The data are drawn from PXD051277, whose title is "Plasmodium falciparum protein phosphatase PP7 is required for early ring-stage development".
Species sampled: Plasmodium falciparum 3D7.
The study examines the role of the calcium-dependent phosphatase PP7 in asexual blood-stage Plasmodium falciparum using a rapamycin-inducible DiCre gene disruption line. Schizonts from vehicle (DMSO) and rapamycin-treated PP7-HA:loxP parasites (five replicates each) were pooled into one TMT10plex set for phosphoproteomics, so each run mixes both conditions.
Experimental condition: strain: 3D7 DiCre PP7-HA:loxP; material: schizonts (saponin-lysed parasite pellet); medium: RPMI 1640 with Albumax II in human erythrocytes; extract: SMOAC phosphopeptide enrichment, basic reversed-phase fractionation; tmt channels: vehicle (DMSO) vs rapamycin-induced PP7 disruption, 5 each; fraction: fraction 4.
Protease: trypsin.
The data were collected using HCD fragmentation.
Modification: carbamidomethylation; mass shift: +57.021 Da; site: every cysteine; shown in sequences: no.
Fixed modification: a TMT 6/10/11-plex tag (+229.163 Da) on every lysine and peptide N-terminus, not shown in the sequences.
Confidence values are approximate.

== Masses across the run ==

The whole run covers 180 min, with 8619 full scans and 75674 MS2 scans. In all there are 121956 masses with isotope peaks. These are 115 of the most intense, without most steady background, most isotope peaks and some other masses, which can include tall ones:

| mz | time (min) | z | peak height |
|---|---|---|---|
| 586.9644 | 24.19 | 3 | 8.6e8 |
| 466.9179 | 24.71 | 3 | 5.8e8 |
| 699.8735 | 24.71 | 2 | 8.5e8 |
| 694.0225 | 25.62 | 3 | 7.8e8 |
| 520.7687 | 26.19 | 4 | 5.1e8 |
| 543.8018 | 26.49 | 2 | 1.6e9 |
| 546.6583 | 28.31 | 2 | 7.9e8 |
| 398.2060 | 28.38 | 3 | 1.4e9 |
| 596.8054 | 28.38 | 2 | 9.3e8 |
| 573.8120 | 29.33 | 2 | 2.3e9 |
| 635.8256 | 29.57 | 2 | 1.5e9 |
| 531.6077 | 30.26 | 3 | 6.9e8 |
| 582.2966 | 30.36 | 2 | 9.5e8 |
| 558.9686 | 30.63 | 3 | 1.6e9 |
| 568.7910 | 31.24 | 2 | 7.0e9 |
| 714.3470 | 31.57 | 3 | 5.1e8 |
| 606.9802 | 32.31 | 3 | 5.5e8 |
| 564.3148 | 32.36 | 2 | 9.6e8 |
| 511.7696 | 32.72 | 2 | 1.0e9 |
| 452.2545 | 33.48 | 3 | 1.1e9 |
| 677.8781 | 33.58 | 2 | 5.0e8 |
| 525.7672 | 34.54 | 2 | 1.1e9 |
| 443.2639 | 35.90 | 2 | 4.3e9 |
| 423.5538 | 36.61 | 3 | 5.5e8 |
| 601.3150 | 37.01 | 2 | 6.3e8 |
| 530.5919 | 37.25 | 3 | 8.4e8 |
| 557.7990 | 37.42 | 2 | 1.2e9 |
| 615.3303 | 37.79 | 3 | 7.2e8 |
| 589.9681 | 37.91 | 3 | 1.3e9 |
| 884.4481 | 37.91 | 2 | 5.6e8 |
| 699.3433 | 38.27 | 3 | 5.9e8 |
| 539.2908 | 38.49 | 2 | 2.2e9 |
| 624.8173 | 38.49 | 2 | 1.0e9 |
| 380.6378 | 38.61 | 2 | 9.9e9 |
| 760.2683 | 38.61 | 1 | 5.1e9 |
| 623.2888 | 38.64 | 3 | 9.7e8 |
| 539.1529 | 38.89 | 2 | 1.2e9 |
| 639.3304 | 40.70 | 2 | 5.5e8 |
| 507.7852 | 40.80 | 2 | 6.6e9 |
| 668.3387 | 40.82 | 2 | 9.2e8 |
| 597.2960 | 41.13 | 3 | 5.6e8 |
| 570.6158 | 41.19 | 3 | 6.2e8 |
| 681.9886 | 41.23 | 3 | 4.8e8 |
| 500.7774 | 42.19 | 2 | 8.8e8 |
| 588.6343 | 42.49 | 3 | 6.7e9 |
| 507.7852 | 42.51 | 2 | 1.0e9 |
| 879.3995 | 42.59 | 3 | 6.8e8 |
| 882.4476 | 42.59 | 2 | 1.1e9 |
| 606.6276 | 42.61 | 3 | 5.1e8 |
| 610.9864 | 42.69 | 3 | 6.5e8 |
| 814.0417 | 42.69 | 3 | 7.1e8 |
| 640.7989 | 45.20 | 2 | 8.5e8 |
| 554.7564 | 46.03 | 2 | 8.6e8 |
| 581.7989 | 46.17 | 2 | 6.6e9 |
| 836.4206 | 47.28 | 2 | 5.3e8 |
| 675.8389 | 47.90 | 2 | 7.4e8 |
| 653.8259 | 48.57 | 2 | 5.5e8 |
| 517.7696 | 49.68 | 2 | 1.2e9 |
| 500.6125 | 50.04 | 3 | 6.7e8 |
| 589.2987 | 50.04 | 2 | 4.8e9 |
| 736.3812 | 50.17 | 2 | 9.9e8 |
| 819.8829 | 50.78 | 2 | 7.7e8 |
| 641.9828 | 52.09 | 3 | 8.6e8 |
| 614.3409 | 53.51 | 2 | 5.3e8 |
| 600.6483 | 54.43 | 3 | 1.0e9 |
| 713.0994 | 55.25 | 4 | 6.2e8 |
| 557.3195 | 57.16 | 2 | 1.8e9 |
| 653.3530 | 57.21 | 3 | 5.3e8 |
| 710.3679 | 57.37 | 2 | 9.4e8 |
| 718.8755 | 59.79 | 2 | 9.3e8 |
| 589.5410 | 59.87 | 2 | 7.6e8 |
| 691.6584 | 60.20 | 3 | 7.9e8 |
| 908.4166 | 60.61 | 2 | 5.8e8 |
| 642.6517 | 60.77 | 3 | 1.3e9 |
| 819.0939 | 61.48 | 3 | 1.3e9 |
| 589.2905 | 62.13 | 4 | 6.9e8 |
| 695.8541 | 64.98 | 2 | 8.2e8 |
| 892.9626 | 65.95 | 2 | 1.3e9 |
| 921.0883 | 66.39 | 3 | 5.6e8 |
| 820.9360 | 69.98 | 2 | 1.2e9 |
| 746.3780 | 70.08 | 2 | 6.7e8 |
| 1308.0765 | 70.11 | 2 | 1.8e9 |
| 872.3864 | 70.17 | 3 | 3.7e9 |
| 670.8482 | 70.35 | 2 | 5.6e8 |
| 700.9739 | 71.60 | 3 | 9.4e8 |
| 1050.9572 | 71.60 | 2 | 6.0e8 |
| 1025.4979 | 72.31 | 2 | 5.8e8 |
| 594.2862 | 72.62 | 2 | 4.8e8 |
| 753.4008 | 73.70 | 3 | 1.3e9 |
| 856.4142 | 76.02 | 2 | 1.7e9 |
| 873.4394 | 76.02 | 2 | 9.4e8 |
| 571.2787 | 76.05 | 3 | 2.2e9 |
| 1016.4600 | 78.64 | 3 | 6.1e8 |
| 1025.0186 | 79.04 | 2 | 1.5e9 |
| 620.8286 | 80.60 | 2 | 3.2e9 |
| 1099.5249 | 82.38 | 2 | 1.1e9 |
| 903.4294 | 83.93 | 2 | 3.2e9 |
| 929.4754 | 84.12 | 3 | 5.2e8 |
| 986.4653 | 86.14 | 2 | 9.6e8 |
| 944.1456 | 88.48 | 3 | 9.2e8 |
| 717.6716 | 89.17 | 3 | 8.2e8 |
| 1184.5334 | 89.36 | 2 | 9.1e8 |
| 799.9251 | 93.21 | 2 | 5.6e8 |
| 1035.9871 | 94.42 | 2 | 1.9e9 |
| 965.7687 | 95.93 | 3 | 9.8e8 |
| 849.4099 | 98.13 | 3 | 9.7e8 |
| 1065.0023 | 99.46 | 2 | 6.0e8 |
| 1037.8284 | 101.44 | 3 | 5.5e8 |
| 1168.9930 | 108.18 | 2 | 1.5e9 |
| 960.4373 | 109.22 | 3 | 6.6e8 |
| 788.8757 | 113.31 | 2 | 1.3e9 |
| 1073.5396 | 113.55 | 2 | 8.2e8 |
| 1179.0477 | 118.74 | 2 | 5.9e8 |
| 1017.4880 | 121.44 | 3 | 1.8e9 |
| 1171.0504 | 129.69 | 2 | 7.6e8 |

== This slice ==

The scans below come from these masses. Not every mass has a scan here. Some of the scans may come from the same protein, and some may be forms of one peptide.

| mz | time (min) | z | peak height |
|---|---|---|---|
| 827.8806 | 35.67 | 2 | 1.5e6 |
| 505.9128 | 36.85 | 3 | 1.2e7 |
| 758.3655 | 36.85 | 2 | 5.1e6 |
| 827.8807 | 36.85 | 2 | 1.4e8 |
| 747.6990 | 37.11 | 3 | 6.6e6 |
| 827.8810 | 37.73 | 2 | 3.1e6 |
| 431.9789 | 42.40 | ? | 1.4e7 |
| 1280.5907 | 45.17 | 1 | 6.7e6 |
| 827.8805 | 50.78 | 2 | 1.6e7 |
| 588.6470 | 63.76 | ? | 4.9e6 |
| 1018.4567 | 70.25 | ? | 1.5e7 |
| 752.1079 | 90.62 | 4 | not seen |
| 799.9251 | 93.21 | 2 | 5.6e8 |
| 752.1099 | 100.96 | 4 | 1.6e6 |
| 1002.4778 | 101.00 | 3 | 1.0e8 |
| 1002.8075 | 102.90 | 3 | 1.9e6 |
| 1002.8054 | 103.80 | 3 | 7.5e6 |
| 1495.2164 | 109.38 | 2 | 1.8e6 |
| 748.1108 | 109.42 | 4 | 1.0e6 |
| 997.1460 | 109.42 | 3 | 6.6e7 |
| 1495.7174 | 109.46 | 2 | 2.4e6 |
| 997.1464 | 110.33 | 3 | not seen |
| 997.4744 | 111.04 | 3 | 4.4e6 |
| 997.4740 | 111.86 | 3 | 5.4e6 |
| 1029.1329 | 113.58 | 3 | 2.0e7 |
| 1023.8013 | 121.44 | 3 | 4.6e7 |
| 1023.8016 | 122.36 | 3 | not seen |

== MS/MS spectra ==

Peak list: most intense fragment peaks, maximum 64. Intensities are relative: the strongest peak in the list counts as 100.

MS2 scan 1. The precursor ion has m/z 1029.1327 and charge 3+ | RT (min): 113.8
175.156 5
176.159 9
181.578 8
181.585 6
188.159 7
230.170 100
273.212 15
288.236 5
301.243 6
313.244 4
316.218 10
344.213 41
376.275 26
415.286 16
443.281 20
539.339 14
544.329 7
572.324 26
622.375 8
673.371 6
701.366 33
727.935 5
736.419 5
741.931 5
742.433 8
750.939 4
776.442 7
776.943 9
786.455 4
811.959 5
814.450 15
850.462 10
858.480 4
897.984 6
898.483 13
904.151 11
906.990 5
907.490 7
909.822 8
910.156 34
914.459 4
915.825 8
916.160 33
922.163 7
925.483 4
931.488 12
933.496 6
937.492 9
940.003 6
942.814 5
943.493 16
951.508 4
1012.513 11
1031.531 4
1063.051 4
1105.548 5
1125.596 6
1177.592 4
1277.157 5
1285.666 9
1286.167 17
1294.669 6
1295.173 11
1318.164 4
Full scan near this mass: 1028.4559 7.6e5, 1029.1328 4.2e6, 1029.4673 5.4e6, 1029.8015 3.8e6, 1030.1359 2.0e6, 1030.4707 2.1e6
Peptide: not identified

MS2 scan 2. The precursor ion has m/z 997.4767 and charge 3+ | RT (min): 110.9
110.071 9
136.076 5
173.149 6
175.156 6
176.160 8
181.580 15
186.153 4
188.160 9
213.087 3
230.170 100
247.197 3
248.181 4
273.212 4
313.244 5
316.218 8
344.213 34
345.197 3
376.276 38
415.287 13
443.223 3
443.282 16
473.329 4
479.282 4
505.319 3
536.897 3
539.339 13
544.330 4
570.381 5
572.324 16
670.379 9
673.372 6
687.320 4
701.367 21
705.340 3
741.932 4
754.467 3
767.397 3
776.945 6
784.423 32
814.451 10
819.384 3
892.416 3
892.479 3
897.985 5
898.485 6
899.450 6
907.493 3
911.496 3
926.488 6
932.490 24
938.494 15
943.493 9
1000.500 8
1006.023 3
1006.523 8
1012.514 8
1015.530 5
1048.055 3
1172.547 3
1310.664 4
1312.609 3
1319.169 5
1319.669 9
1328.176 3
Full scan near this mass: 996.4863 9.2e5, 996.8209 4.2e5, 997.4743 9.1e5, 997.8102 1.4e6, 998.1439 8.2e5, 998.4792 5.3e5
Peptide: NVEELES(ph)LKS(ph)AGDTNNMYK isolated at M+1 (outside chance, 35%) / NVEELES(ph)LKSAGDT(ph)NNMYK isolated at M+1 (outside chance, 30%) / NVEELESLKS(ph)AGDT(ph)N(deam)NMYK (outside chance, 25%)
Source protein: V-type proton ATPase subunit a, putative (PF3D7_0806800, Q8IAQ8)
Marked peaks (best match):
| m/z | ion |
|---|---|
| 376.276 | y1 |
| 539.339 | y2 |
| 670.379 | y3 |
| 784.423 | y4 |
| 344.213 | b1 |
| 443.282 | b2 |
| 572.324 | b3 |
| 701.367 | b4 |
| 814.451 | b5 |
| 943.493 | b6 |
| 767.397 | y4-NH3 |
| 1012.514 | b7-H3PO4 |
| 741.932 | b9-H3PO4++ |
| 316.218 | a1 |
| 415.287 | a2 |
| 544.330 | a3 |
| 673.372 | a4 |
| 136.076 | imm Y |
| 230.170 | whole tag |

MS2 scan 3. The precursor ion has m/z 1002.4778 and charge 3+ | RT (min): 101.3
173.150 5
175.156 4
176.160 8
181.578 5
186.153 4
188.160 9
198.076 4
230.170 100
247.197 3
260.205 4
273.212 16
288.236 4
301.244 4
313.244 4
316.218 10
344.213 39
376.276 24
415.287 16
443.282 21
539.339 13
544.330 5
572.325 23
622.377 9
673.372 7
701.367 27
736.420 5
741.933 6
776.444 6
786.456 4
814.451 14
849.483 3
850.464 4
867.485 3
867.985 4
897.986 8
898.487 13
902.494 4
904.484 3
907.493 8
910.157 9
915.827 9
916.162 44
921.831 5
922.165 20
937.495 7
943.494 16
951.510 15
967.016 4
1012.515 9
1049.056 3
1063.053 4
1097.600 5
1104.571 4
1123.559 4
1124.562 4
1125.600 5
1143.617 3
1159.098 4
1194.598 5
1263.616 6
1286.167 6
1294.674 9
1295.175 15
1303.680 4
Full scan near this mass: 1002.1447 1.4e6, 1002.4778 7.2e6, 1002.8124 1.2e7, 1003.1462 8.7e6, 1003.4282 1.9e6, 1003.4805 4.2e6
Peptide: NVEELES(ph)LKSAGDT(ph)NNM(ox)YK (favoured, 65%) / NVEELES(ph)LKS(ph)AGDTNNM(ox)YK (outside chance, 20%) / NVEELESLKS(ph)AGDT(ph)NNM(ox)YK (outside chance, 10%)
Source protein: V-type proton ATPase subunit a, putative (PF3D7_0806800, Q8IAQ8)
Marked peaks (best match):
| m/z | ion |
|---|---|
| 376.276 | y1 |
| 539.339 | y2 |
| 344.213 | b1 |
| 443.282 | b2 |
| 572.325 | b3 |
| 701.367 | b4 |
| 814.451 | b5 |
| 943.494 | b6 |
| 622.377 | y3-CH4SO |
| 736.420 | y4-CH4SO |
| 850.464 | y5-CH4SO |
| 1012.515 | b7-H3PO4 |
| 1125.600 | b8-H3PO4 |
| 741.933 | b9-H3PO4++ |
| 849.483 | b12-H3PO4++ |
| 316.218 | a1 |
| 415.287 | a2 |
| 544.330 | a3 |
| 673.372 | a4 |
| 786.456 | a5 |
| 230.170 | whole tag |

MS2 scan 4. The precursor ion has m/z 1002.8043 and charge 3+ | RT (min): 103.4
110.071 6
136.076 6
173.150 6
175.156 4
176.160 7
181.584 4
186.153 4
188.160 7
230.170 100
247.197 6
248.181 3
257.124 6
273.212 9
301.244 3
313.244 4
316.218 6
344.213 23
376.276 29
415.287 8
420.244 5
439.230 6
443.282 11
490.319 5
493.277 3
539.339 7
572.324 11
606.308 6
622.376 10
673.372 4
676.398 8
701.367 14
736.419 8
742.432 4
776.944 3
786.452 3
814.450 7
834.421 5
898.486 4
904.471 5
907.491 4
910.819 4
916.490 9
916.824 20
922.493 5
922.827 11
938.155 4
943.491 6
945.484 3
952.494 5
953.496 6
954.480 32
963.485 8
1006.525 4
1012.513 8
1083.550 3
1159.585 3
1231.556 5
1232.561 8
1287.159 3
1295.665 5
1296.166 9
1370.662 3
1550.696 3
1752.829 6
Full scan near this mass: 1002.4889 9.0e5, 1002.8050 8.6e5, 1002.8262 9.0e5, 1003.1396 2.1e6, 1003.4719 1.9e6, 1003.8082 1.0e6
Peptide: NVEELES(ph)LKS(ph)AGDTNNM(ox)YK isolated at M+1 (outside chance, 30%) / NVEELES(ph)LKSAGDT(ph)NNM(ox)YK isolated at M+1 (outside chance, 30%) / NVEELESLKS(ph)AGDT(ph)NNM(ox)YK isolated at M+1 (outside chance, 10%) / NVEELES(ph)LKSAGDTN(deam)NM(ox)Y(ph)K (outside chance, 5%)
Source protein: V-type proton ATPase subunit a, putative (PF3D7_0806800, Q8IAQ8), if the peptide is right
Marked peaks (best match):
| m/z | ion |
|---|---|
| 376.276 | y1 |
| 539.339 | y2 |
| 344.213 | b1 |
| 443.282 | b2 |
| 572.324 | b3 |
| 701.367 | b4 |
| 814.450 | b5 |
| 943.491 | b6 |
| 622.376 | y3-CH4SO |
| 736.419 | y4-CH4SO |
| 1012.513 | b7-H3PO4 |
| 316.218 | a1 |
| 415.287 | a2 |
| 673.372 | a4 |
| 786.452 | a5 |
| 136.076 | imm Y |
| 230.170 | whole tag |

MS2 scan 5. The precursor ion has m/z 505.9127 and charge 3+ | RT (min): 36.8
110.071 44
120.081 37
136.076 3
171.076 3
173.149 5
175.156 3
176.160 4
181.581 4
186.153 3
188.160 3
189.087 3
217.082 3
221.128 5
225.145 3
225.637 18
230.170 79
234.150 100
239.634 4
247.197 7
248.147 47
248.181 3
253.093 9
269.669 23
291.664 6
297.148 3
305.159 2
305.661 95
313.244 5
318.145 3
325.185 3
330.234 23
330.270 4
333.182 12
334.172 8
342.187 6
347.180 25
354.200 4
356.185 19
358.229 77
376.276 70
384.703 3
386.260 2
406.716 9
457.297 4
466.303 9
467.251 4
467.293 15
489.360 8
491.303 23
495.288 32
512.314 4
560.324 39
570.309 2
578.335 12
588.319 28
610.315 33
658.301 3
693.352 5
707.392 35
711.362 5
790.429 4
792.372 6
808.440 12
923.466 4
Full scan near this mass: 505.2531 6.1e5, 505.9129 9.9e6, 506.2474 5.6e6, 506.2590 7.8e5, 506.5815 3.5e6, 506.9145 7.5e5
Peptide: QHDTFS(ph)DK (secure, 99%)
Source protein: V-type proton ATPase subunit a, putative (PF3D7_0806800, Q8IAQ8)
Marked peaks:
| m/z | ion |
|---|---|
| 376.276 | y1 |
| 491.303 | y2 |
| 658.301 | y3 |
| 358.229 | b1 |
| 495.288 | b2 |
| 248.147 | b2++ |
| 610.315 | b3 |
| 305.661 | b3++ |
| 711.362 | b4 |
| 356.185 | b4++ |
| 560.324 | y3-H3PO4 |
| 707.392 | y4-H3PO4 |
| 354.200 | y4-H3PO4++ |
| 808.440 | y5-H3PO4 |
| 923.466 | y6-H3PO4 |
| 239.634 | b2-NH3++ |
| 297.148 | b3-NH3++ |
| 693.352 | b4-H2O |
| 347.180 | b4-H2O++ |
| 330.234 | a1 |
| 467.293 | a2 |
| 189.087 | internal DT-CO |
| 217.082 | internal DT |
| 253.093 | internal HD |
| 110.071 | imm H |
| 120.081 | imm F |
| 230.170 | whole tag |

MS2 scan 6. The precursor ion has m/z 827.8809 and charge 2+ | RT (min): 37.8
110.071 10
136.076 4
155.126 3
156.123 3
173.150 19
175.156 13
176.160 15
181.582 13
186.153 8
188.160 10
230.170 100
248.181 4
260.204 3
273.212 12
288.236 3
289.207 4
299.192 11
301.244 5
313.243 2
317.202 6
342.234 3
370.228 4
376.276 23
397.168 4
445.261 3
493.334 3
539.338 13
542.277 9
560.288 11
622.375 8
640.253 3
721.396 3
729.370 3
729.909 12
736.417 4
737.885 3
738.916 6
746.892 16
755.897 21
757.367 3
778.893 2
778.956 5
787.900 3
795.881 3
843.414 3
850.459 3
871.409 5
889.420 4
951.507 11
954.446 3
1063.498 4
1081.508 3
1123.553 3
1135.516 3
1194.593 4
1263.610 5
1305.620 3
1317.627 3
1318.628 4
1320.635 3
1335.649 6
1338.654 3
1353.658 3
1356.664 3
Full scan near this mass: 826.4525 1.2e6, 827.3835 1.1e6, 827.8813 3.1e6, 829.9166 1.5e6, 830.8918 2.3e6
Peptide: SAGDT(ph)NNM(ox)YK (uncertain, 60%) / S(ph)AGDTNNM(ox)YK (uncertain, 40%)
Source protein: V-type proton ATPase subunit a, putative (PF3D7_0806800, Q8IAQ8)
Marked peaks (best match):
| m/z | ion |
|---|---|
| 376.276 | y1 |
| 539.338 | y2 |
| 317.202 | b1 |
| 445.261 | b3 |
| 560.288 | b4 |
| 622.375 | y3-CH4SO |
| 736.417 | y4-CH4SO |
| 850.459 | y5-CH4SO |
| 370.228 | b2-H2O |
| 542.277 | b4-H2O |
| 757.367 | b6-H3PO4 |
| 871.409 | b7-H3PO4 |
| 289.207 | a1 |
| 778.893 | prec-H3PO4++ |
| 795.881 | prec-CH4SO++ |
| 136.076 | imm Y |
| 230.170 | whole tag |

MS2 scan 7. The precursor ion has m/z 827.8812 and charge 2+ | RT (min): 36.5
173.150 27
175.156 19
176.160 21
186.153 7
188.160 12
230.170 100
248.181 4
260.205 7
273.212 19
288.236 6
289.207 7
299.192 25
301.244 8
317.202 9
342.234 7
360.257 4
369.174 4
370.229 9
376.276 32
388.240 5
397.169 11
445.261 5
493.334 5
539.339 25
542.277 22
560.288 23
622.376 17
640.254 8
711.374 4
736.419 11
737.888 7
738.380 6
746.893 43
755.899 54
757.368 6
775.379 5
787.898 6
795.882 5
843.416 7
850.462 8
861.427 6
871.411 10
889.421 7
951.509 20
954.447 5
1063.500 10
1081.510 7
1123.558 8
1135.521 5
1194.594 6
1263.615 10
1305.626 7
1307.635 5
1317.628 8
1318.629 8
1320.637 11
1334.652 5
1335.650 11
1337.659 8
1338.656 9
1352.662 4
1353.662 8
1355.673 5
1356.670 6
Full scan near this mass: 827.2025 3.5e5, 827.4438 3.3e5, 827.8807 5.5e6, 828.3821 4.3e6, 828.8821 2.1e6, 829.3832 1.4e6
Peptide: SAGDT(ph)NNM(ox)YK (favoured, 70%) / SAGDTNNM(ox)Y(ph)K (outside chance, 15%) / S(ph)AGDTNNM(ox)YK (outside chance, 10%)
Source protein: V-type proton ATPase subunit a, putative (PF3D7_0806800, Q8IAQ8)
Marked peaks (best match):
| m/z | ion |
|---|---|
| 376.276 | y1 |
| 539.339 | y2 |
| 317.202 | b1 |
| 388.240 | b2 |
| 445.261 | b3 |
| 560.288 | b4 |
| 622.376 | y3-CH4SO |
| 736.419 | y4-CH4SO |
| 850.462 | y5-CH4SO |
| 370.229 | b2-H2O |
| 542.277 | b4-H2O |
| 757.368 | b6-H3PO4 |
| 871.411 | b7-H3PO4 |
| 289.207 | a1 |
| 795.882 | prec-CH4SO++ |
| 230.170 | whole tag |

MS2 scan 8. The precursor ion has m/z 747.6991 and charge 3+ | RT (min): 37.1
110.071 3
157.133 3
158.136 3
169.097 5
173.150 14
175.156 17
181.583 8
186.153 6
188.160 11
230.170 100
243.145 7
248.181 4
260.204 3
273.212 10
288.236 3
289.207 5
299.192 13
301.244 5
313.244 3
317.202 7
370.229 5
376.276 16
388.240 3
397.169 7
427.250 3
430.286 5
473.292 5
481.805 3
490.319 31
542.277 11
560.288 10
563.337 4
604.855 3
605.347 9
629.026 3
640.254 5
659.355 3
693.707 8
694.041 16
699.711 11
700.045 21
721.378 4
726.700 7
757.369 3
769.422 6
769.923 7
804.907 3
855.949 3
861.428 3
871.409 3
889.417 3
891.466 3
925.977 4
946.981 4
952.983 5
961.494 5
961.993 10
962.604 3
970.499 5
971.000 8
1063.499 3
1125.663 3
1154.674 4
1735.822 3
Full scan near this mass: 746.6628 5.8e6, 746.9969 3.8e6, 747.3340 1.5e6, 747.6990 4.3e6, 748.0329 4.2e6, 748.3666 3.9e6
Peptide: SAGDTNNM(ox)Y(ph)KN(deam)NK (favoured, 65%)
Source protein: V-type proton ATPase subunit a, putative (PF3D7_0806800, Q8IAQ8), if the peptide is right
Marked peaks:
| m/z | ion |
|---|---|
| 376.276 | y1 |
| 490.319 | y2 |
| 605.347 | y3 |
| 962.604 | y4 |
| 481.805 | y4++ |
| 317.202 | b1 |
| 388.240 | b2 |
| 560.288 | b4 |
| 889.417 | b7 |
| 473.292 | y2-NH3 |
| 370.229 | b2-H2O |
| 427.250 | b3-H2O |
| 542.277 | b4-H2O |
| 757.369 | b6-H2O |
| 871.409 | b7-H2O |
| 289.207 | a1 |
| 861.428 | a7 |
| 230.170 | whole tag |

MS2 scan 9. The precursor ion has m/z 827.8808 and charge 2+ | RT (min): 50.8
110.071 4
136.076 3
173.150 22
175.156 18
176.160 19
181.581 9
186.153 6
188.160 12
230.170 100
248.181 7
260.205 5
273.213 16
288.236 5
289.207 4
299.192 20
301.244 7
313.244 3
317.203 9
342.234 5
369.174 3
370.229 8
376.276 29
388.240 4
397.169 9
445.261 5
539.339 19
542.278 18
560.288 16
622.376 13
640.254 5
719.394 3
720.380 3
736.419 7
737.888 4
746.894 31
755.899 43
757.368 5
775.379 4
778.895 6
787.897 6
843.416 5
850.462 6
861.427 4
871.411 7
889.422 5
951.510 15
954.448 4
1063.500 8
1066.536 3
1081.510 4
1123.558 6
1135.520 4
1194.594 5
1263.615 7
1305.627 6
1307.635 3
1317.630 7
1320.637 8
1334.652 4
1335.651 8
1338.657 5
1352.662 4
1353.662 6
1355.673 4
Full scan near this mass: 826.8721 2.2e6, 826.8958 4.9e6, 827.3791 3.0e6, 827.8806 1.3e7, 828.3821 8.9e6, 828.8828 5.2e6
Peptide: SAGDT(ph)NNM(ox)YK (favoured, 70%) / SAGDTNNM(ox)Y(ph)K (outside chance, 20%) / S(ph)AGDTNNM(ox)YK (outside chance, 5%)
Source protein: V-type proton ATPase subunit a, putative (PF3D7_0806800, Q8IAQ8)
Marked peaks (best match):
| m/z | ion |
|---|---|
| 376.276 | y1 |
| 539.339 | y2 |
| 317.203 | b1 |
| 388.240 | b2 |
| 445.261 | b3 |
| 560.288 | b4 |
| 622.376 | y3-CH4SO |
| 736.419 | y4-CH4SO |
| 850.462 | y5-CH4SO |
| 370.229 | b2-H2O |
| 542.278 | b4-H2O |
| 757.368 | b6-H3PO4 |
| 871.411 | b7-H3PO4 |
| 289.207 | a1 |
| 778.895 | prec-H3PO4++ |
| 136.076 | imm Y |
| 230.170 | whole tag |

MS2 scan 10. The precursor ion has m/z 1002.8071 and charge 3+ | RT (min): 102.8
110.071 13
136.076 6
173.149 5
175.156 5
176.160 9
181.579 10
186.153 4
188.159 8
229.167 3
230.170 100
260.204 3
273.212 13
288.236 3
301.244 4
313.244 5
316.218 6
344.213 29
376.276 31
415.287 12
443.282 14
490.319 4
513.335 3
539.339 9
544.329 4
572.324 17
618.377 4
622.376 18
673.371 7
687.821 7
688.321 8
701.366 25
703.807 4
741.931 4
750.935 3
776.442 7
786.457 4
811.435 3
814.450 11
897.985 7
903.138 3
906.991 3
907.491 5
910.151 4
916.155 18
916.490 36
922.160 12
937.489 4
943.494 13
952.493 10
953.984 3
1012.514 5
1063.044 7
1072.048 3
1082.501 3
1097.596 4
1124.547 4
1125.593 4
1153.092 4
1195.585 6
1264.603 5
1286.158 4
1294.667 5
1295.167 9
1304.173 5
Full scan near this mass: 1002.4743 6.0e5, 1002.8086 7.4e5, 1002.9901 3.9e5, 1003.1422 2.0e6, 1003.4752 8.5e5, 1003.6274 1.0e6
Peptide: NVEELES(ph)LKSAGDT(ph)NNM(ox)YK isolated at M+1 (uncertain, 60%) / NVEELESLKS(ph)AGDT(ph)NNM(ox)YK isolated at M+1 (outside chance, 15%) / NVEELES(ph)LKS(ph)AGDTNNM(ox)YK isolated at M+1 (outside chance, 10%)
Source protein: V-type proton ATPase subunit a, putative (PF3D7_0806800, Q8IAQ8)
Marked peaks (best match):
| m/z | ion |
|---|---|
| 376.276 | y1 |
| 539.339 | y2 |
| 344.213 | b1 |
| 443.282 | b2 |
| 572.324 | b3 |
| 701.366 | b4 |
| 814.450 | b5 |
| 943.494 | b6 |
| 622.376 | y3-CH4SO |
| 1012.514 | b7-H3PO4 |
| 1125.593 | b8-H3PO4 |
| 741.931 | b9-H3PO4++ |
| 906.991 | b13-H3PO4++ |
| 316.218 | a1 |
| 415.287 | a2 |
| 544.329 | a3 |
| 673.371 | a4 |
| 786.457 | a5 |
| 136.076 | imm Y |
| 230.170 | whole tag |
| 907.491 | b13-H3PO4++ isotope |

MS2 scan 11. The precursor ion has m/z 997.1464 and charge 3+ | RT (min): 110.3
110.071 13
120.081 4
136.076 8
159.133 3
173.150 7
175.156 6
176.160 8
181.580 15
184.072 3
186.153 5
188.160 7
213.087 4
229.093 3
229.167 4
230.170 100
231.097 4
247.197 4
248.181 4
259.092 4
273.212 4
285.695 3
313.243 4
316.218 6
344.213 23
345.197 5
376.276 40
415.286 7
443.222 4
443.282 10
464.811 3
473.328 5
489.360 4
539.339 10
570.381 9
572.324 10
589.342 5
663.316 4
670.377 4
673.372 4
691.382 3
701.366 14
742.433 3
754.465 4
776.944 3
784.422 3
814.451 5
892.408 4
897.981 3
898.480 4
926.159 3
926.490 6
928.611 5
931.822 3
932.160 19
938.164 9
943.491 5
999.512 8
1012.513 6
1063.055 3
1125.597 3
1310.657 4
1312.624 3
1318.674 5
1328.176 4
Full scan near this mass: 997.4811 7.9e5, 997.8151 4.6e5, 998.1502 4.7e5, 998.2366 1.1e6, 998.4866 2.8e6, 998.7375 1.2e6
Peptide: NVEELES(ph)LKS(ph)AGDTNNMYK (probable, 95%)
Source protein: V-type proton ATPase subunit a, putative (PF3D7_0806800, Q8IAQ8)
Marked peaks:
| m/z | ion |
|---|---|
| 376.276 | y1 |
| 539.339 | y2 |
| 670.377 | y3 |
| 784.422 | y4 |
| 999.512 | y6 |
| 344.213 | b1 |
| 443.282 | b2 |
| 572.324 | b3 |
| 701.366 | b4 |
| 814.451 | b5 |
| 943.491 | b6 |
| 1012.513 | b7-H3PO4 |
| 1125.597 | b8-H3PO4 |
| 316.218 | a1 |
| 415.286 | a2 |
| 673.372 | a4 |
| 136.076 | imm Y |
| 230.170 | whole tag |

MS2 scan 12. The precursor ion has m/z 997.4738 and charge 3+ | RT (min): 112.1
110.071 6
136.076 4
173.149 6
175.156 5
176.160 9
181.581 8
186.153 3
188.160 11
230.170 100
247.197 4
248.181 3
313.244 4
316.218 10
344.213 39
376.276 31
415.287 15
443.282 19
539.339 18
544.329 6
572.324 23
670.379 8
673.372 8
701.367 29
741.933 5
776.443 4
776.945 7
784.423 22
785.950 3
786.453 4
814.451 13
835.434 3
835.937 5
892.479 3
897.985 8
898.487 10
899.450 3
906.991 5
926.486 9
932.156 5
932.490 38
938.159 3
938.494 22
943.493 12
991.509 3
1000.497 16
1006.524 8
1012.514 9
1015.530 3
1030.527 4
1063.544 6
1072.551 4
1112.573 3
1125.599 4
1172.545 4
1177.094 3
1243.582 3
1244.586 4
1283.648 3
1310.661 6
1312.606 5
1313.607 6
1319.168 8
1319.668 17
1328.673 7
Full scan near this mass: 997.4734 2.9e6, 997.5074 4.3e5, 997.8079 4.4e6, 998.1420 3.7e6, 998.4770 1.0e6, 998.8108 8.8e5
Peptide: NVEELES(ph)LKSAGDT(ph)NNMYK isolated at M+1 (uncertain, 55%) / NVEELESLKS(ph)AGDT(ph)NNMYK isolated at M+1 (outside chance, 20%) / NVEELES(ph)LKS(ph)AGDTNNMYK isolated at M+1 (outside chance, 10%)
Source protein: V-type proton ATPase subunit a, putative (PF3D7_0806800, Q8IAQ8)
Marked peaks (best match):
| m/z | ion |
|---|---|
| 376.276 | y1 |
| 539.339 | y2 |
| 670.379 | y3 |
| 784.423 | y4 |
| 344.213 | b1 |
| 443.282 | b2 |
| 572.324 | b3 |
| 701.367 | b4 |
| 814.451 | b5 |
| 943.493 | b6 |
| 1012.514 | b7-H3PO4 |
| 1125.599 | b8-H3PO4 |
| 741.933 | b9-H3PO4++ |
| 906.991 | b13-H3PO4++ |
| 316.218 | a1 |
| 415.287 | a2 |
| 544.329 | a3 |
| 673.372 | a4 |
| 786.453 | a5 |
| 136.076 | imm Y |
| 230.170 | whole tag |

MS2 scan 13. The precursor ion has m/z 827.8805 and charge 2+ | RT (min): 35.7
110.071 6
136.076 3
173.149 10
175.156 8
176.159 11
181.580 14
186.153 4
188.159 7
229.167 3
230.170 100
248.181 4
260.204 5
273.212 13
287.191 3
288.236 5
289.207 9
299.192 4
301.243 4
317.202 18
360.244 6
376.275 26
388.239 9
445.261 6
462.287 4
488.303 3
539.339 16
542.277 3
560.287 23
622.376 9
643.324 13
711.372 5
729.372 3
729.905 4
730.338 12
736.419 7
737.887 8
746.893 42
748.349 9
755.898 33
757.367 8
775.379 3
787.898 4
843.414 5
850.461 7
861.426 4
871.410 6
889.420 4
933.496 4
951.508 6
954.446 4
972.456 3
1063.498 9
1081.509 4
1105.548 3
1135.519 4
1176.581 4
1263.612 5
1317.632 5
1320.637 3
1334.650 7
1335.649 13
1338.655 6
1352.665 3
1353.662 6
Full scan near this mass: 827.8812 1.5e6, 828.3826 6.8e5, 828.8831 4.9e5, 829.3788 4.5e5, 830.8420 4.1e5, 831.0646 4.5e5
Peptide: SAGDT(ph)NNM(ox)YK (probable, 90%) / SAGDTNNM(ox)Y(ph)K (outside chance, 5%)
Source protein: V-type proton ATPase subunit a, putative (PF3D7_0806800, Q8IAQ8)
Marked peaks (best match):
| m/z | ion |
|---|---|
| 376.275 | y1 |
| 539.339 | y2 |
| 317.202 | b1 |
| 388.239 | b2 |
| 445.261 | b3 |
| 560.287 | b4 |
| 622.376 | y3-CH4SO |
| 736.419 | y4-CH4SO |
| 850.461 | y5-CH4SO |
| 542.277 | b4-H2O |
| 643.324 | b5-H3PO4 |
| 757.367 | b6-H3PO4 |
| 871.410 | b7-H3PO4 |
| 289.207 | a1 |
| 360.244 | a2 |
| 136.076 | imm Y |
| 230.170 | whole tag |

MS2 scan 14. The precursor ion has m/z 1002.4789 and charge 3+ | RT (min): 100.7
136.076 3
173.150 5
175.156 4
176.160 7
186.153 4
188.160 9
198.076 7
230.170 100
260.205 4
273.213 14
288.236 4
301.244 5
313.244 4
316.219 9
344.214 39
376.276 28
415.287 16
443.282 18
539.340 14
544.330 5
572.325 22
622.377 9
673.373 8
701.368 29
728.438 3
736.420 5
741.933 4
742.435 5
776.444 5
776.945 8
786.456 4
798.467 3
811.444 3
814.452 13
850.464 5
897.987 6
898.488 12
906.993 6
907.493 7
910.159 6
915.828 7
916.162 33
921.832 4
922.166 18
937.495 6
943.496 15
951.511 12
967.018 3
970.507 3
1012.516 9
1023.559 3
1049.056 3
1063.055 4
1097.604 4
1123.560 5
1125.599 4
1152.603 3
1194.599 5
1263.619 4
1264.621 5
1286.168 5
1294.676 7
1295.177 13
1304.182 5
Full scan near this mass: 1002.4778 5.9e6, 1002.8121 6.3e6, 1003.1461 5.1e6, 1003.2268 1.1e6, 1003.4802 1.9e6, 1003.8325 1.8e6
Compared with scan 11, the neutral mass is about 16.00 Da heavier. Shared peaks include that scan's b1, b2, b3, b4, b5, b6, y1 and y2.
Peptide: NVEELES(ph)LKSAGDT(ph)NNM(ox)YK (probable, 85%) / NVEELES(ph)LKS(ph)AGDTNNM(ox)YK (outside chance, 10%)
Source protein: V-type proton ATPase subunit a, putative (PF3D7_0806800, Q8IAQ8)
Marked peaks (best match):
| m/z | ion |
|---|---|
| 376.276 | y1 |
| 539.340 | y2 |
| 344.214 | b1 |
| 443.282 | b2 |
| 572.325 | b3 |
| 701.368 | b4 |
| 814.452 | b5 |
| 943.496 | b6 |
| 622.377 | y3-CH4SO |
| 736.420 | y4-CH4SO |
| 850.464 | y5-CH4SO |
| 1012.516 | b7-H3PO4 |
| 1125.599 | b8-H3PO4 |
| 741.933 | b9-H3PO4++ |
| 906.993 | b13-H3PO4++ |
| 316.219 | a1 |
| 415.287 | a2 |
| 544.330 | a3 |
| 673.373 | a4 |
| 786.456 | a5 |
| 136.076 | imm Y |
| 230.170 | whole tag |
| 742.435 | b9-H3PO4++ isotope |
| 907.493 | b13-H3PO4++ isotope |

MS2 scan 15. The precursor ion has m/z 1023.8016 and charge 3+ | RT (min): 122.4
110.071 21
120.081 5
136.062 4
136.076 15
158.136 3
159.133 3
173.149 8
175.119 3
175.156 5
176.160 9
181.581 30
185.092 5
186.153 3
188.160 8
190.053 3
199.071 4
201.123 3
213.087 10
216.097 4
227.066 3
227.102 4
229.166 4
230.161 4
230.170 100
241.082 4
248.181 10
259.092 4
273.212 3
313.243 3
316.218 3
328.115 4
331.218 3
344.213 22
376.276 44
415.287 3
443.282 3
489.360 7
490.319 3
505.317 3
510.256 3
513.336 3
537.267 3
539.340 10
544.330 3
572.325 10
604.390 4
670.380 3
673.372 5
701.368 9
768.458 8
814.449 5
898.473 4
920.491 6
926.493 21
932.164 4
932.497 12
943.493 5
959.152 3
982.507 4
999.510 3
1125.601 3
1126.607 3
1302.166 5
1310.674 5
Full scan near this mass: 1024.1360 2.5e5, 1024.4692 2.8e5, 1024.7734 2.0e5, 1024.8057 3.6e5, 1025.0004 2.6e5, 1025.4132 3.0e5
Compared with scan 11, this peptide measures about 79.97 Da heavier. Recurring here: scan 11's b2, b3, b4, b5, b6, y1, y2 and y3.
Peptide: NVEELES(ph)LKS(ph)AGDT(ph)NNMYK (probable, 90%)
Source protein: V-type proton ATPase subunit a, putative (PF3D7_0806800, Q8IAQ8)
Marked peaks:
| m/z | ion |
|---|---|
| 376.276 | y1 |
| 539.340 | y2 |
| 670.380 | y3 |
| 898.473 | y5 |
| 344.213 | b1 |
| 443.282 | b2 |
| 572.325 | b3 |
| 701.368 | b4 |
| 814.449 | b5 |
| 943.493 | b6 |
| 1125.601 | b8-H3PO4 |
| 316.218 | a1 |
| 415.287 | a2 |
| 544.330 | a3 |
| 673.372 | a4 |
| 136.076 | imm Y |
| 230.170 | whole tag |
| 1126.607 | b8-H3PO4 isotope |

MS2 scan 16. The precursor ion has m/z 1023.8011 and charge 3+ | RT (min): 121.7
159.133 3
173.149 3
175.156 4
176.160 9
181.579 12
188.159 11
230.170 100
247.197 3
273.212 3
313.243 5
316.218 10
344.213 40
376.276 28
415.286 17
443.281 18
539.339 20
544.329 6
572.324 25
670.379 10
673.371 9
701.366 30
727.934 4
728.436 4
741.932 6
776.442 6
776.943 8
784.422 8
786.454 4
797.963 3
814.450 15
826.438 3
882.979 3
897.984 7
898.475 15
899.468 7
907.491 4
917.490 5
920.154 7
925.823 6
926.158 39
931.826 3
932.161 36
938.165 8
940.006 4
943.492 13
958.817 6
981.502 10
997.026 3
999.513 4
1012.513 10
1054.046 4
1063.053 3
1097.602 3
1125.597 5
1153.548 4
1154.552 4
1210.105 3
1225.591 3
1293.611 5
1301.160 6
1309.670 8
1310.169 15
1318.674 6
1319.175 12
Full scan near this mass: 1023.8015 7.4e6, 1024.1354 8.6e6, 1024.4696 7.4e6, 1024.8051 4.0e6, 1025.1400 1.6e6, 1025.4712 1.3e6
Peptide: unidentified

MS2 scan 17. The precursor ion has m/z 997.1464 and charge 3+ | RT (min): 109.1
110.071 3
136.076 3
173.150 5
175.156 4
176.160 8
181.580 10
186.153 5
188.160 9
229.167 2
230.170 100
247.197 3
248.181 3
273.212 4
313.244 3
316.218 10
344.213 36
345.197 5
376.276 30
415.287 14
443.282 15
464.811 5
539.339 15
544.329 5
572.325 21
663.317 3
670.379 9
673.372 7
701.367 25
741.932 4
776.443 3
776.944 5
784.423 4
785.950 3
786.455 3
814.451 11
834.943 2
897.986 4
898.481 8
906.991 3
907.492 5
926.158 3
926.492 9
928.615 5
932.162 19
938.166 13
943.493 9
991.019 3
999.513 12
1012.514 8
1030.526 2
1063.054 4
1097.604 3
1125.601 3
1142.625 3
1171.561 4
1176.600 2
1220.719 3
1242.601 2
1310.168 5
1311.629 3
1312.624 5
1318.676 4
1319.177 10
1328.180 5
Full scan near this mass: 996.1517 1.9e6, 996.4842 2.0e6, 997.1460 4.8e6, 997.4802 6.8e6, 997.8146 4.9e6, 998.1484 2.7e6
Same precursor as scan 11. Recurring here: scan 11's b4, b5, b6, y1, y2, y3, y4 and y6.
Peptide: NVEELES(ph)LKS(ph)AGDTNNMYK (secure, 99%)
Source protein: V-type proton ATPase subunit a, putative (PF3D7_0806800, Q8IAQ8)
Marked peaks:
| m/z | ion |
|---|---|
| 376.276 | y1 |
| 539.339 | y2 |
| 670.379 | y3 |
| 784.423 | y4 |
| 999.513 | y6 |
| 1171.561 | y8 |
| 1242.601 | y9 |
| 344.213 | b1 |
| 443.282 | b2 |
| 572.325 | b3 |
| 701.367 | b4 |
| 814.451 | b5 |
| 943.493 | b6 |
| 1311.629 | y10-H3PO4 |
| 834.943 | y11-H3PO4++ |
| 1012.514 | b7-H3PO4 |
| 1125.601 | b8-H3PO4 |
| 741.932 | b9-H3PO4++ |
| 316.218 | a1 |
| 415.287 | a2 |
| 544.329 | a3 |
| 673.372 | a4 |
| 786.455 | a5 |
| 136.076 | imm Y |
| 230.170 | whole tag |
| 1312.624 | y10-H3PO4 isotope |

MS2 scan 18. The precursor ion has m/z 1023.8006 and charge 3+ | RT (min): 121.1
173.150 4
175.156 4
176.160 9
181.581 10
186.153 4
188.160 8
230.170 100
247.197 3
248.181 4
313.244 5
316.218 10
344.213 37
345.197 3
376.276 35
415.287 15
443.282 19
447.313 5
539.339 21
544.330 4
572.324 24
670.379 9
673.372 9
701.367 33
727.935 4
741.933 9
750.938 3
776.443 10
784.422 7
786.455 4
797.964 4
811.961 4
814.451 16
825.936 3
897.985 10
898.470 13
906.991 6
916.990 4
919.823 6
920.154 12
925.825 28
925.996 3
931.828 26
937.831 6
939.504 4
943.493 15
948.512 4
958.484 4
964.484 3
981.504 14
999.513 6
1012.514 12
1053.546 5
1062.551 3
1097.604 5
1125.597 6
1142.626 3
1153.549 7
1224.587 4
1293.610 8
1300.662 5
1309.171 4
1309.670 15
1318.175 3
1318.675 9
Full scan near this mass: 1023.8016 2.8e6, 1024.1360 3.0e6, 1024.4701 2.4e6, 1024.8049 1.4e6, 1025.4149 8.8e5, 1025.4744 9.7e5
Peptide: none found

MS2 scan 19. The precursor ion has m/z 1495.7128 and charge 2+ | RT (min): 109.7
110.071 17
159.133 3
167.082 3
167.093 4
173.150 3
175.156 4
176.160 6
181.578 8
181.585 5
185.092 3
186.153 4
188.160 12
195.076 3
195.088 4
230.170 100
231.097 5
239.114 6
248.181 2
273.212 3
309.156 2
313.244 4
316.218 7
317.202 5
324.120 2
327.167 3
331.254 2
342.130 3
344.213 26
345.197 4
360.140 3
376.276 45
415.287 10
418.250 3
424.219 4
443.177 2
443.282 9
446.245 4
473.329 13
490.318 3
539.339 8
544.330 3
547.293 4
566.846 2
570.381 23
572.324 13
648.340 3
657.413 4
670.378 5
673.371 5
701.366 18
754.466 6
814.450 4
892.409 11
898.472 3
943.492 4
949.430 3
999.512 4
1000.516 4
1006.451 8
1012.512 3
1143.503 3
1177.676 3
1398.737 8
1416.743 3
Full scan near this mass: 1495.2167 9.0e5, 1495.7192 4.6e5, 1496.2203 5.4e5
Peptide: NVEELES(ph)LKS(ph)AGDTNNMYK isolated at M+1 (probable, 95%)
Source protein: V-type proton ATPase subunit a, putative (PF3D7_0806800, Q8IAQ8)
Marked peaks:
| m/z | ion |
|---|---|
| 376.276 | y1 |
| 539.339 | y2 |
| 670.378 | y3 |
| 898.472 | y5 |
| 999.512 | y6 |
| 344.213 | b1 |
| 443.282 | b2 |
| 572.324 | b3 |
| 701.366 | b4 |
| 814.450 | b5 |
| 943.492 | b6 |
| 1012.512 | b7-H3PO4 |
| 316.218 | a1 |
| 415.287 | a2 |
| 544.330 | a3 |
| 673.371 | a4 |
| 230.170 | whole tag |
| 1000.516 | y6 isotope |

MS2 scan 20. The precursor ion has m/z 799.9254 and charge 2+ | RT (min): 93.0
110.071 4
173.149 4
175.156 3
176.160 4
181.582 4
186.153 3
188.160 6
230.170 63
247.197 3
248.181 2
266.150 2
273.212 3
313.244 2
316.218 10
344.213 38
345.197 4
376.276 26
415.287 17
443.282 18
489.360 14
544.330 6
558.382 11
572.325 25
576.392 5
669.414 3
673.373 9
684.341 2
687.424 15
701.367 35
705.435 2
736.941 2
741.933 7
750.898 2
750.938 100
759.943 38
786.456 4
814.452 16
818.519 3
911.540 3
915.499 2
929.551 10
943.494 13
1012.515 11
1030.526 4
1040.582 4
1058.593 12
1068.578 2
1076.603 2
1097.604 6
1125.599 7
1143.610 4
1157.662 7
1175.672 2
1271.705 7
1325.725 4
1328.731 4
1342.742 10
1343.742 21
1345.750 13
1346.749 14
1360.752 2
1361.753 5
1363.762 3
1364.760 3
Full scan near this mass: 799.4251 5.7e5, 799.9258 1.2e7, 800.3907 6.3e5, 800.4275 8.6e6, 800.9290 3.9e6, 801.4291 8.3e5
Compared with scan 11, this peptide measures about 1390.58 Da lighter. The peaks in common include that scan's b1, b2, b3, b4, b5, b6 and y1.
Peptide: NVEELES(ph)LK (secure, 99%)
Source protein: V-type proton ATPase subunit a, putative (PF3D7_0806800, Q8IAQ8)
Marked peaks:
| m/z | ion |
|---|---|
| 376.276 | y1 |
| 489.360 | y2 |
| 344.213 | b1 |
| 443.282 | b2 |
| 572.325 | b3 |
| 701.367 | b4 |
| 814.452 | b5 |
| 943.494 | b6 |
| 558.382 | y3-H3PO4 |
| 687.424 | y4-H3PO4 |
| 929.551 | y6-H3PO4 |
| 1058.593 | y7-H3PO4 |
| 1157.662 | y8-H3PO4 |
| 684.341 | b4-NH3 |
| 1012.515 | b7-H3PO4 |
| 1125.599 | b8-H3PO4 |
| 316.218 | a1 |
| 415.287 | a2 |
| 544.330 | a3 |
| 673.373 | a4 |
| 786.456 | a5 |
| 915.499 | a6 |
| 750.938 | prec-H3PO4++ |
| 230.170 | whole tag |

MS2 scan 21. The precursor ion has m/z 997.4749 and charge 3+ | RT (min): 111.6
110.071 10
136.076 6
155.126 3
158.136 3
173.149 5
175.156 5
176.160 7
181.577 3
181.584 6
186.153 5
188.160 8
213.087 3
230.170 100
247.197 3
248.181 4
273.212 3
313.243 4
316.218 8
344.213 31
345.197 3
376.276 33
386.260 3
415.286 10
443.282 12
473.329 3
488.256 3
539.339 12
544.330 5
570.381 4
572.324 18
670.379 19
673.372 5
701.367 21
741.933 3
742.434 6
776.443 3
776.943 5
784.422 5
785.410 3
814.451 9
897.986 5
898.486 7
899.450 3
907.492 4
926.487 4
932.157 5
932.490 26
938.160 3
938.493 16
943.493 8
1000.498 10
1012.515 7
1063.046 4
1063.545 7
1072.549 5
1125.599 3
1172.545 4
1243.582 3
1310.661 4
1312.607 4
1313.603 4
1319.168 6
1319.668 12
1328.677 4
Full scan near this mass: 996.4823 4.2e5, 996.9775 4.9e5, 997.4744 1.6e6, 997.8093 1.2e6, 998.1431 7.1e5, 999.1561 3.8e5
Peptide: NVEELES(ph)LKSAGDT(ph)NNMYK isolated at M+1 (uncertain, 40%) / NVEELES(ph)LKS(ph)AGDTNNMYK isolated at M+1 (uncertain, 40%)
Source protein: V-type proton ATPase subunit a, putative (PF3D7_0806800, Q8IAQ8), if the peptide is right
Marked peaks (best match):
| m/z | ion |
|---|---|
| 376.276 | y1 |
| 539.339 | y2 |
| 670.379 | y3 |
| 784.422 | y4 |
| 344.213 | b1 |
| 443.282 | b2 |
| 572.324 | b3 |
| 701.367 | b4 |
| 814.451 | b5 |
| 943.493 | b6 |
| 1012.515 | b7-H3PO4 |
| 1125.599 | b8-H3PO4 |
| 741.933 | b9-H3PO4++ |
| 316.218 | a1 |
| 415.286 | a2 |
| 544.330 | a3 |
| 673.372 | a4 |
| 136.076 | imm Y |
| 230.170 | whole tag |
| 742.434 | b9-H3PO4++ isotope |

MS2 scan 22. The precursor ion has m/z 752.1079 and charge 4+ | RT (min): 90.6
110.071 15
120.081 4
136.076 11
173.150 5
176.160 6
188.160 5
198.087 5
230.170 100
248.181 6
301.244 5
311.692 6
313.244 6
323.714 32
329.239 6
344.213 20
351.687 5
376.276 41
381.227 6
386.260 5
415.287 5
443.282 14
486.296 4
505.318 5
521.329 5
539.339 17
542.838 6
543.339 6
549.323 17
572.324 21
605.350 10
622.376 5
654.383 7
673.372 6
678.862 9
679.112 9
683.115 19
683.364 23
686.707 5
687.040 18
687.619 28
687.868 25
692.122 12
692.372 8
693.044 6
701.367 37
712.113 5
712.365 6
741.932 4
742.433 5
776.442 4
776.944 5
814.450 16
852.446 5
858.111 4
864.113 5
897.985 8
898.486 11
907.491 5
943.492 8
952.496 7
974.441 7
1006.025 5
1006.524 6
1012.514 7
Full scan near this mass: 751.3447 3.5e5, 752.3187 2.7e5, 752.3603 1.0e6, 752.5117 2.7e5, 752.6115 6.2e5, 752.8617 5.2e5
The same neutral mass as scan 14, at another charge, but 10 min earlier. A modification may sit on another residue here, which would move the fragments between the two sites. Recurring here: scan 14's b1, b2, b3, b4, b5, b6, y1 and y2.
Peptide: NVEELES(ph)LKS(ph)AGDTNNM(ox)YK (uncertain, 60%) / NVEELES(ph)LKSAGDT(ph)NNM(ox)YK (outside chance, 35%)
Source protein: V-type proton ATPase subunit a, putative (PF3D7_0806800, Q8IAQ8)
Marked peaks (best match):
| m/z | ion |
|---|---|
| 376.276 | y1 |
| 539.339 | y2 |
| 344.213 | b1 |
| 443.282 | b2 |
| 572.324 | b3 |
| 701.367 | b4 |
| 814.450 | b5 |
| 943.492 | b6 |
| 521.329 | y2-H2O |
| 622.376 | y3-CH4SO |
| 1012.514 | b7-H3PO4 |
| 741.932 | b9-H3PO4++ |
| 415.287 | a2 |
| 673.372 | a4 |
| 136.076 | imm Y |
| 230.170 | whole tag |
| 742.433 | b9-H3PO4++ isotope |

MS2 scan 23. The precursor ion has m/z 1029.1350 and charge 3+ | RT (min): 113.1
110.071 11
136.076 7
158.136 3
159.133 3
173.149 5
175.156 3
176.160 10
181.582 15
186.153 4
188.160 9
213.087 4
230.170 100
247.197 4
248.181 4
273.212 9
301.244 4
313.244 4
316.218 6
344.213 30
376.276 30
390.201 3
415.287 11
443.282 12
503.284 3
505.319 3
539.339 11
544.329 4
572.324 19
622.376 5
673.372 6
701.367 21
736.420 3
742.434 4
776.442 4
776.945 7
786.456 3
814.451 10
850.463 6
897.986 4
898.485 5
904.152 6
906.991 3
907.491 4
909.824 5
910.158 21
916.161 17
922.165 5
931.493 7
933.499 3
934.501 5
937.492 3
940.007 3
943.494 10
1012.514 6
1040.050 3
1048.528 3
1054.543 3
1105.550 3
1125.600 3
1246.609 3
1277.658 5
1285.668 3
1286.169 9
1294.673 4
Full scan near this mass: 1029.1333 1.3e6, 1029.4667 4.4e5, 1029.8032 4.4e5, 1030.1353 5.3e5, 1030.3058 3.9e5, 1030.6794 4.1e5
Against scan 14, the neutral mass is about 79.97 Da heavier. Recurring here: scan 14's b1, b2, b3, b4, b5, b6, y1 and y2.
Peptide: NVEELES(ph)LKS(ph)AGDT(ph)NNM(ox)YK (probable, 85%)
Source protein: V-type proton ATPase subunit a, putative (PF3D7_0806800, Q8IAQ8)
Marked peaks:
| m/z | ion |
|---|---|
| 376.276 | y1 |
| 539.339 | y2 |
| 344.213 | b1 |
| 443.282 | b2 |
| 572.324 | b3 |
| 701.367 | b4 |
| 814.451 | b5 |
| 943.494 | b6 |
| 622.376 | y3-CH4SO |
| 736.420 | y4-CH4SO |
| 850.463 | y5-CH4SO |
| 1012.514 | b7-H3PO4 |
| 1125.600 | b8-H3PO4 |
| 316.218 | a1 |
| 415.287 | a2 |
| 544.329 | a3 |
| 673.372 | a4 |
| 786.456 | a5 |
| 136.076 | imm Y |
| 230.170 | whole tag |

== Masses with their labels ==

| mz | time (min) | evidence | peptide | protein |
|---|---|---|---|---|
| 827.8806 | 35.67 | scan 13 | SAGDT(ph)NNM(ox)YK (site uncertain) | V-type proton ATPase subunit a, putative (Q8IAQ8) |
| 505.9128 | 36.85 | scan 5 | QHDTFS(ph)DK | V-type proton ATPase subunit a, putative (Q8IAQ8) |
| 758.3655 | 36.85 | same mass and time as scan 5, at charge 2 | QHDTFS(ph)DK | V-type proton ATPase subunit a, putative (Q8IAQ8) |
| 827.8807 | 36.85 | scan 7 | SAGDT(ph)NNM(ox)YK (site uncertain) | V-type proton ATPase subunit a, putative (Q8IAQ8) |
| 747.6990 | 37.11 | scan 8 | SAGDTNNM(ox)Y(ph)KN(deam)NK (uncertain) | V-type proton ATPase subunit a, putative (Q8IAQ8), if the peptide is right |
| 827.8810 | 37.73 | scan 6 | SAGDT(ph)NNM(ox)YK (site uncertain) | V-type proton ATPase subunit a, putative (Q8IAQ8) |
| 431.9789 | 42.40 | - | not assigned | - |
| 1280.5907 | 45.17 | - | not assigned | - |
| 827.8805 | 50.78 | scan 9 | SAGDT(ph)NNM(ox)YK (site uncertain) | V-type proton ATPase subunit a, putative (Q8IAQ8) |
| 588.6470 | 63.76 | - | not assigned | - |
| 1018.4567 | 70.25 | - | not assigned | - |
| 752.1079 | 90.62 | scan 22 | NVEELES(ph)LKS(ph)AGDTNNM(ox)YK (site uncertain) | V-type proton ATPase subunit a, putative (Q8IAQ8) |
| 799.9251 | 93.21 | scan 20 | NVEELES(ph)LK | V-type proton ATPase subunit a, putative (Q8IAQ8) |
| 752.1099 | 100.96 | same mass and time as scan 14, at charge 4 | NVEELES(ph)LKSAGDT(ph)NNM(ox)YK (site uncertain) | V-type proton ATPase subunit a, putative (Q8IAQ8) |
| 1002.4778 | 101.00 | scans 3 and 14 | NVEELES(ph)LKSAGDT(ph)NNM(ox)YK (site uncertain) | V-type proton ATPase subunit a, putative (Q8IAQ8) |
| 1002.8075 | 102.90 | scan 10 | NVEELES(ph)LKSAGDT(ph)NNM(ox)YK isolated at M+1 (site uncertain) | V-type proton ATPase subunit a, putative (Q8IAQ8) |
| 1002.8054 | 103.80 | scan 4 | NVEELES(ph)LKS(ph)AGDTNNM(ox)YK isolated at M+1 (only a guess) | V-type proton ATPase subunit a, putative (Q8IAQ8), if the peptide is right |
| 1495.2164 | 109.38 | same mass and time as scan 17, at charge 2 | NVEELES(ph)LKS(ph)AGDTNNMYK | V-type proton ATPase subunit a, putative (Q8IAQ8) |
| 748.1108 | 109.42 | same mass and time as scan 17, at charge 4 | NVEELES(ph)LKS(ph)AGDTNNMYK | V-type proton ATPase subunit a, putative (Q8IAQ8) |
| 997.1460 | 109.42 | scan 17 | NVEELES(ph)LKS(ph)AGDTNNMYK | V-type proton ATPase subunit a, putative (Q8IAQ8) |
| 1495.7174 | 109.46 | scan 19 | NVEELES(ph)LKS(ph)AGDTNNMYK isolated at M+1 | V-type proton ATPase subunit a, putative (Q8IAQ8) |
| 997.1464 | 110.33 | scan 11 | NVEELES(ph)LKS(ph)AGDTNNMYK | V-type proton ATPase subunit a, putative (Q8IAQ8) |
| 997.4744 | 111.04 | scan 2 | NVEELES(ph)LKS(ph)AGDTNNMYK isolated at M+1 (modification uncertain) | V-type proton ATPase subunit a, putative (Q8IAQ8) |
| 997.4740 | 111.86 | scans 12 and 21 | NVEELES(ph)LKSAGDT(ph)NNMYK isolated at M+1 (site uncertain) | V-type proton ATPase subunit a, putative (Q8IAQ8) |
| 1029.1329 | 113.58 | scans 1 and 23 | NVEELES(ph)LKS(ph)AGDT(ph)NNM(ox)YK | V-type proton ATPase subunit a, putative (Q8IAQ8) |
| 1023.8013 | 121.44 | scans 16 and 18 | not assigned | - |
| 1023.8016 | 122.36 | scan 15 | NVEELES(ph)LKS(ph)AGDT(ph)NNMYK | V-type proton ATPase subunit a, putative (Q8IAQ8) |

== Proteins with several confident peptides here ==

- Scans 2, 3, 5, 6, 7, 9, 10, 11, 12, 13, 14, 15, 17, 19, 20, 22 and 23: 4 peptides of V-type proton ATPase subunit a, putative (PF3D7_0806800, Q8IAQ8). These scans cover residues 247-265 and 269-276 of its 1053 residues. Scans 4, 8 and 21 may belong here too.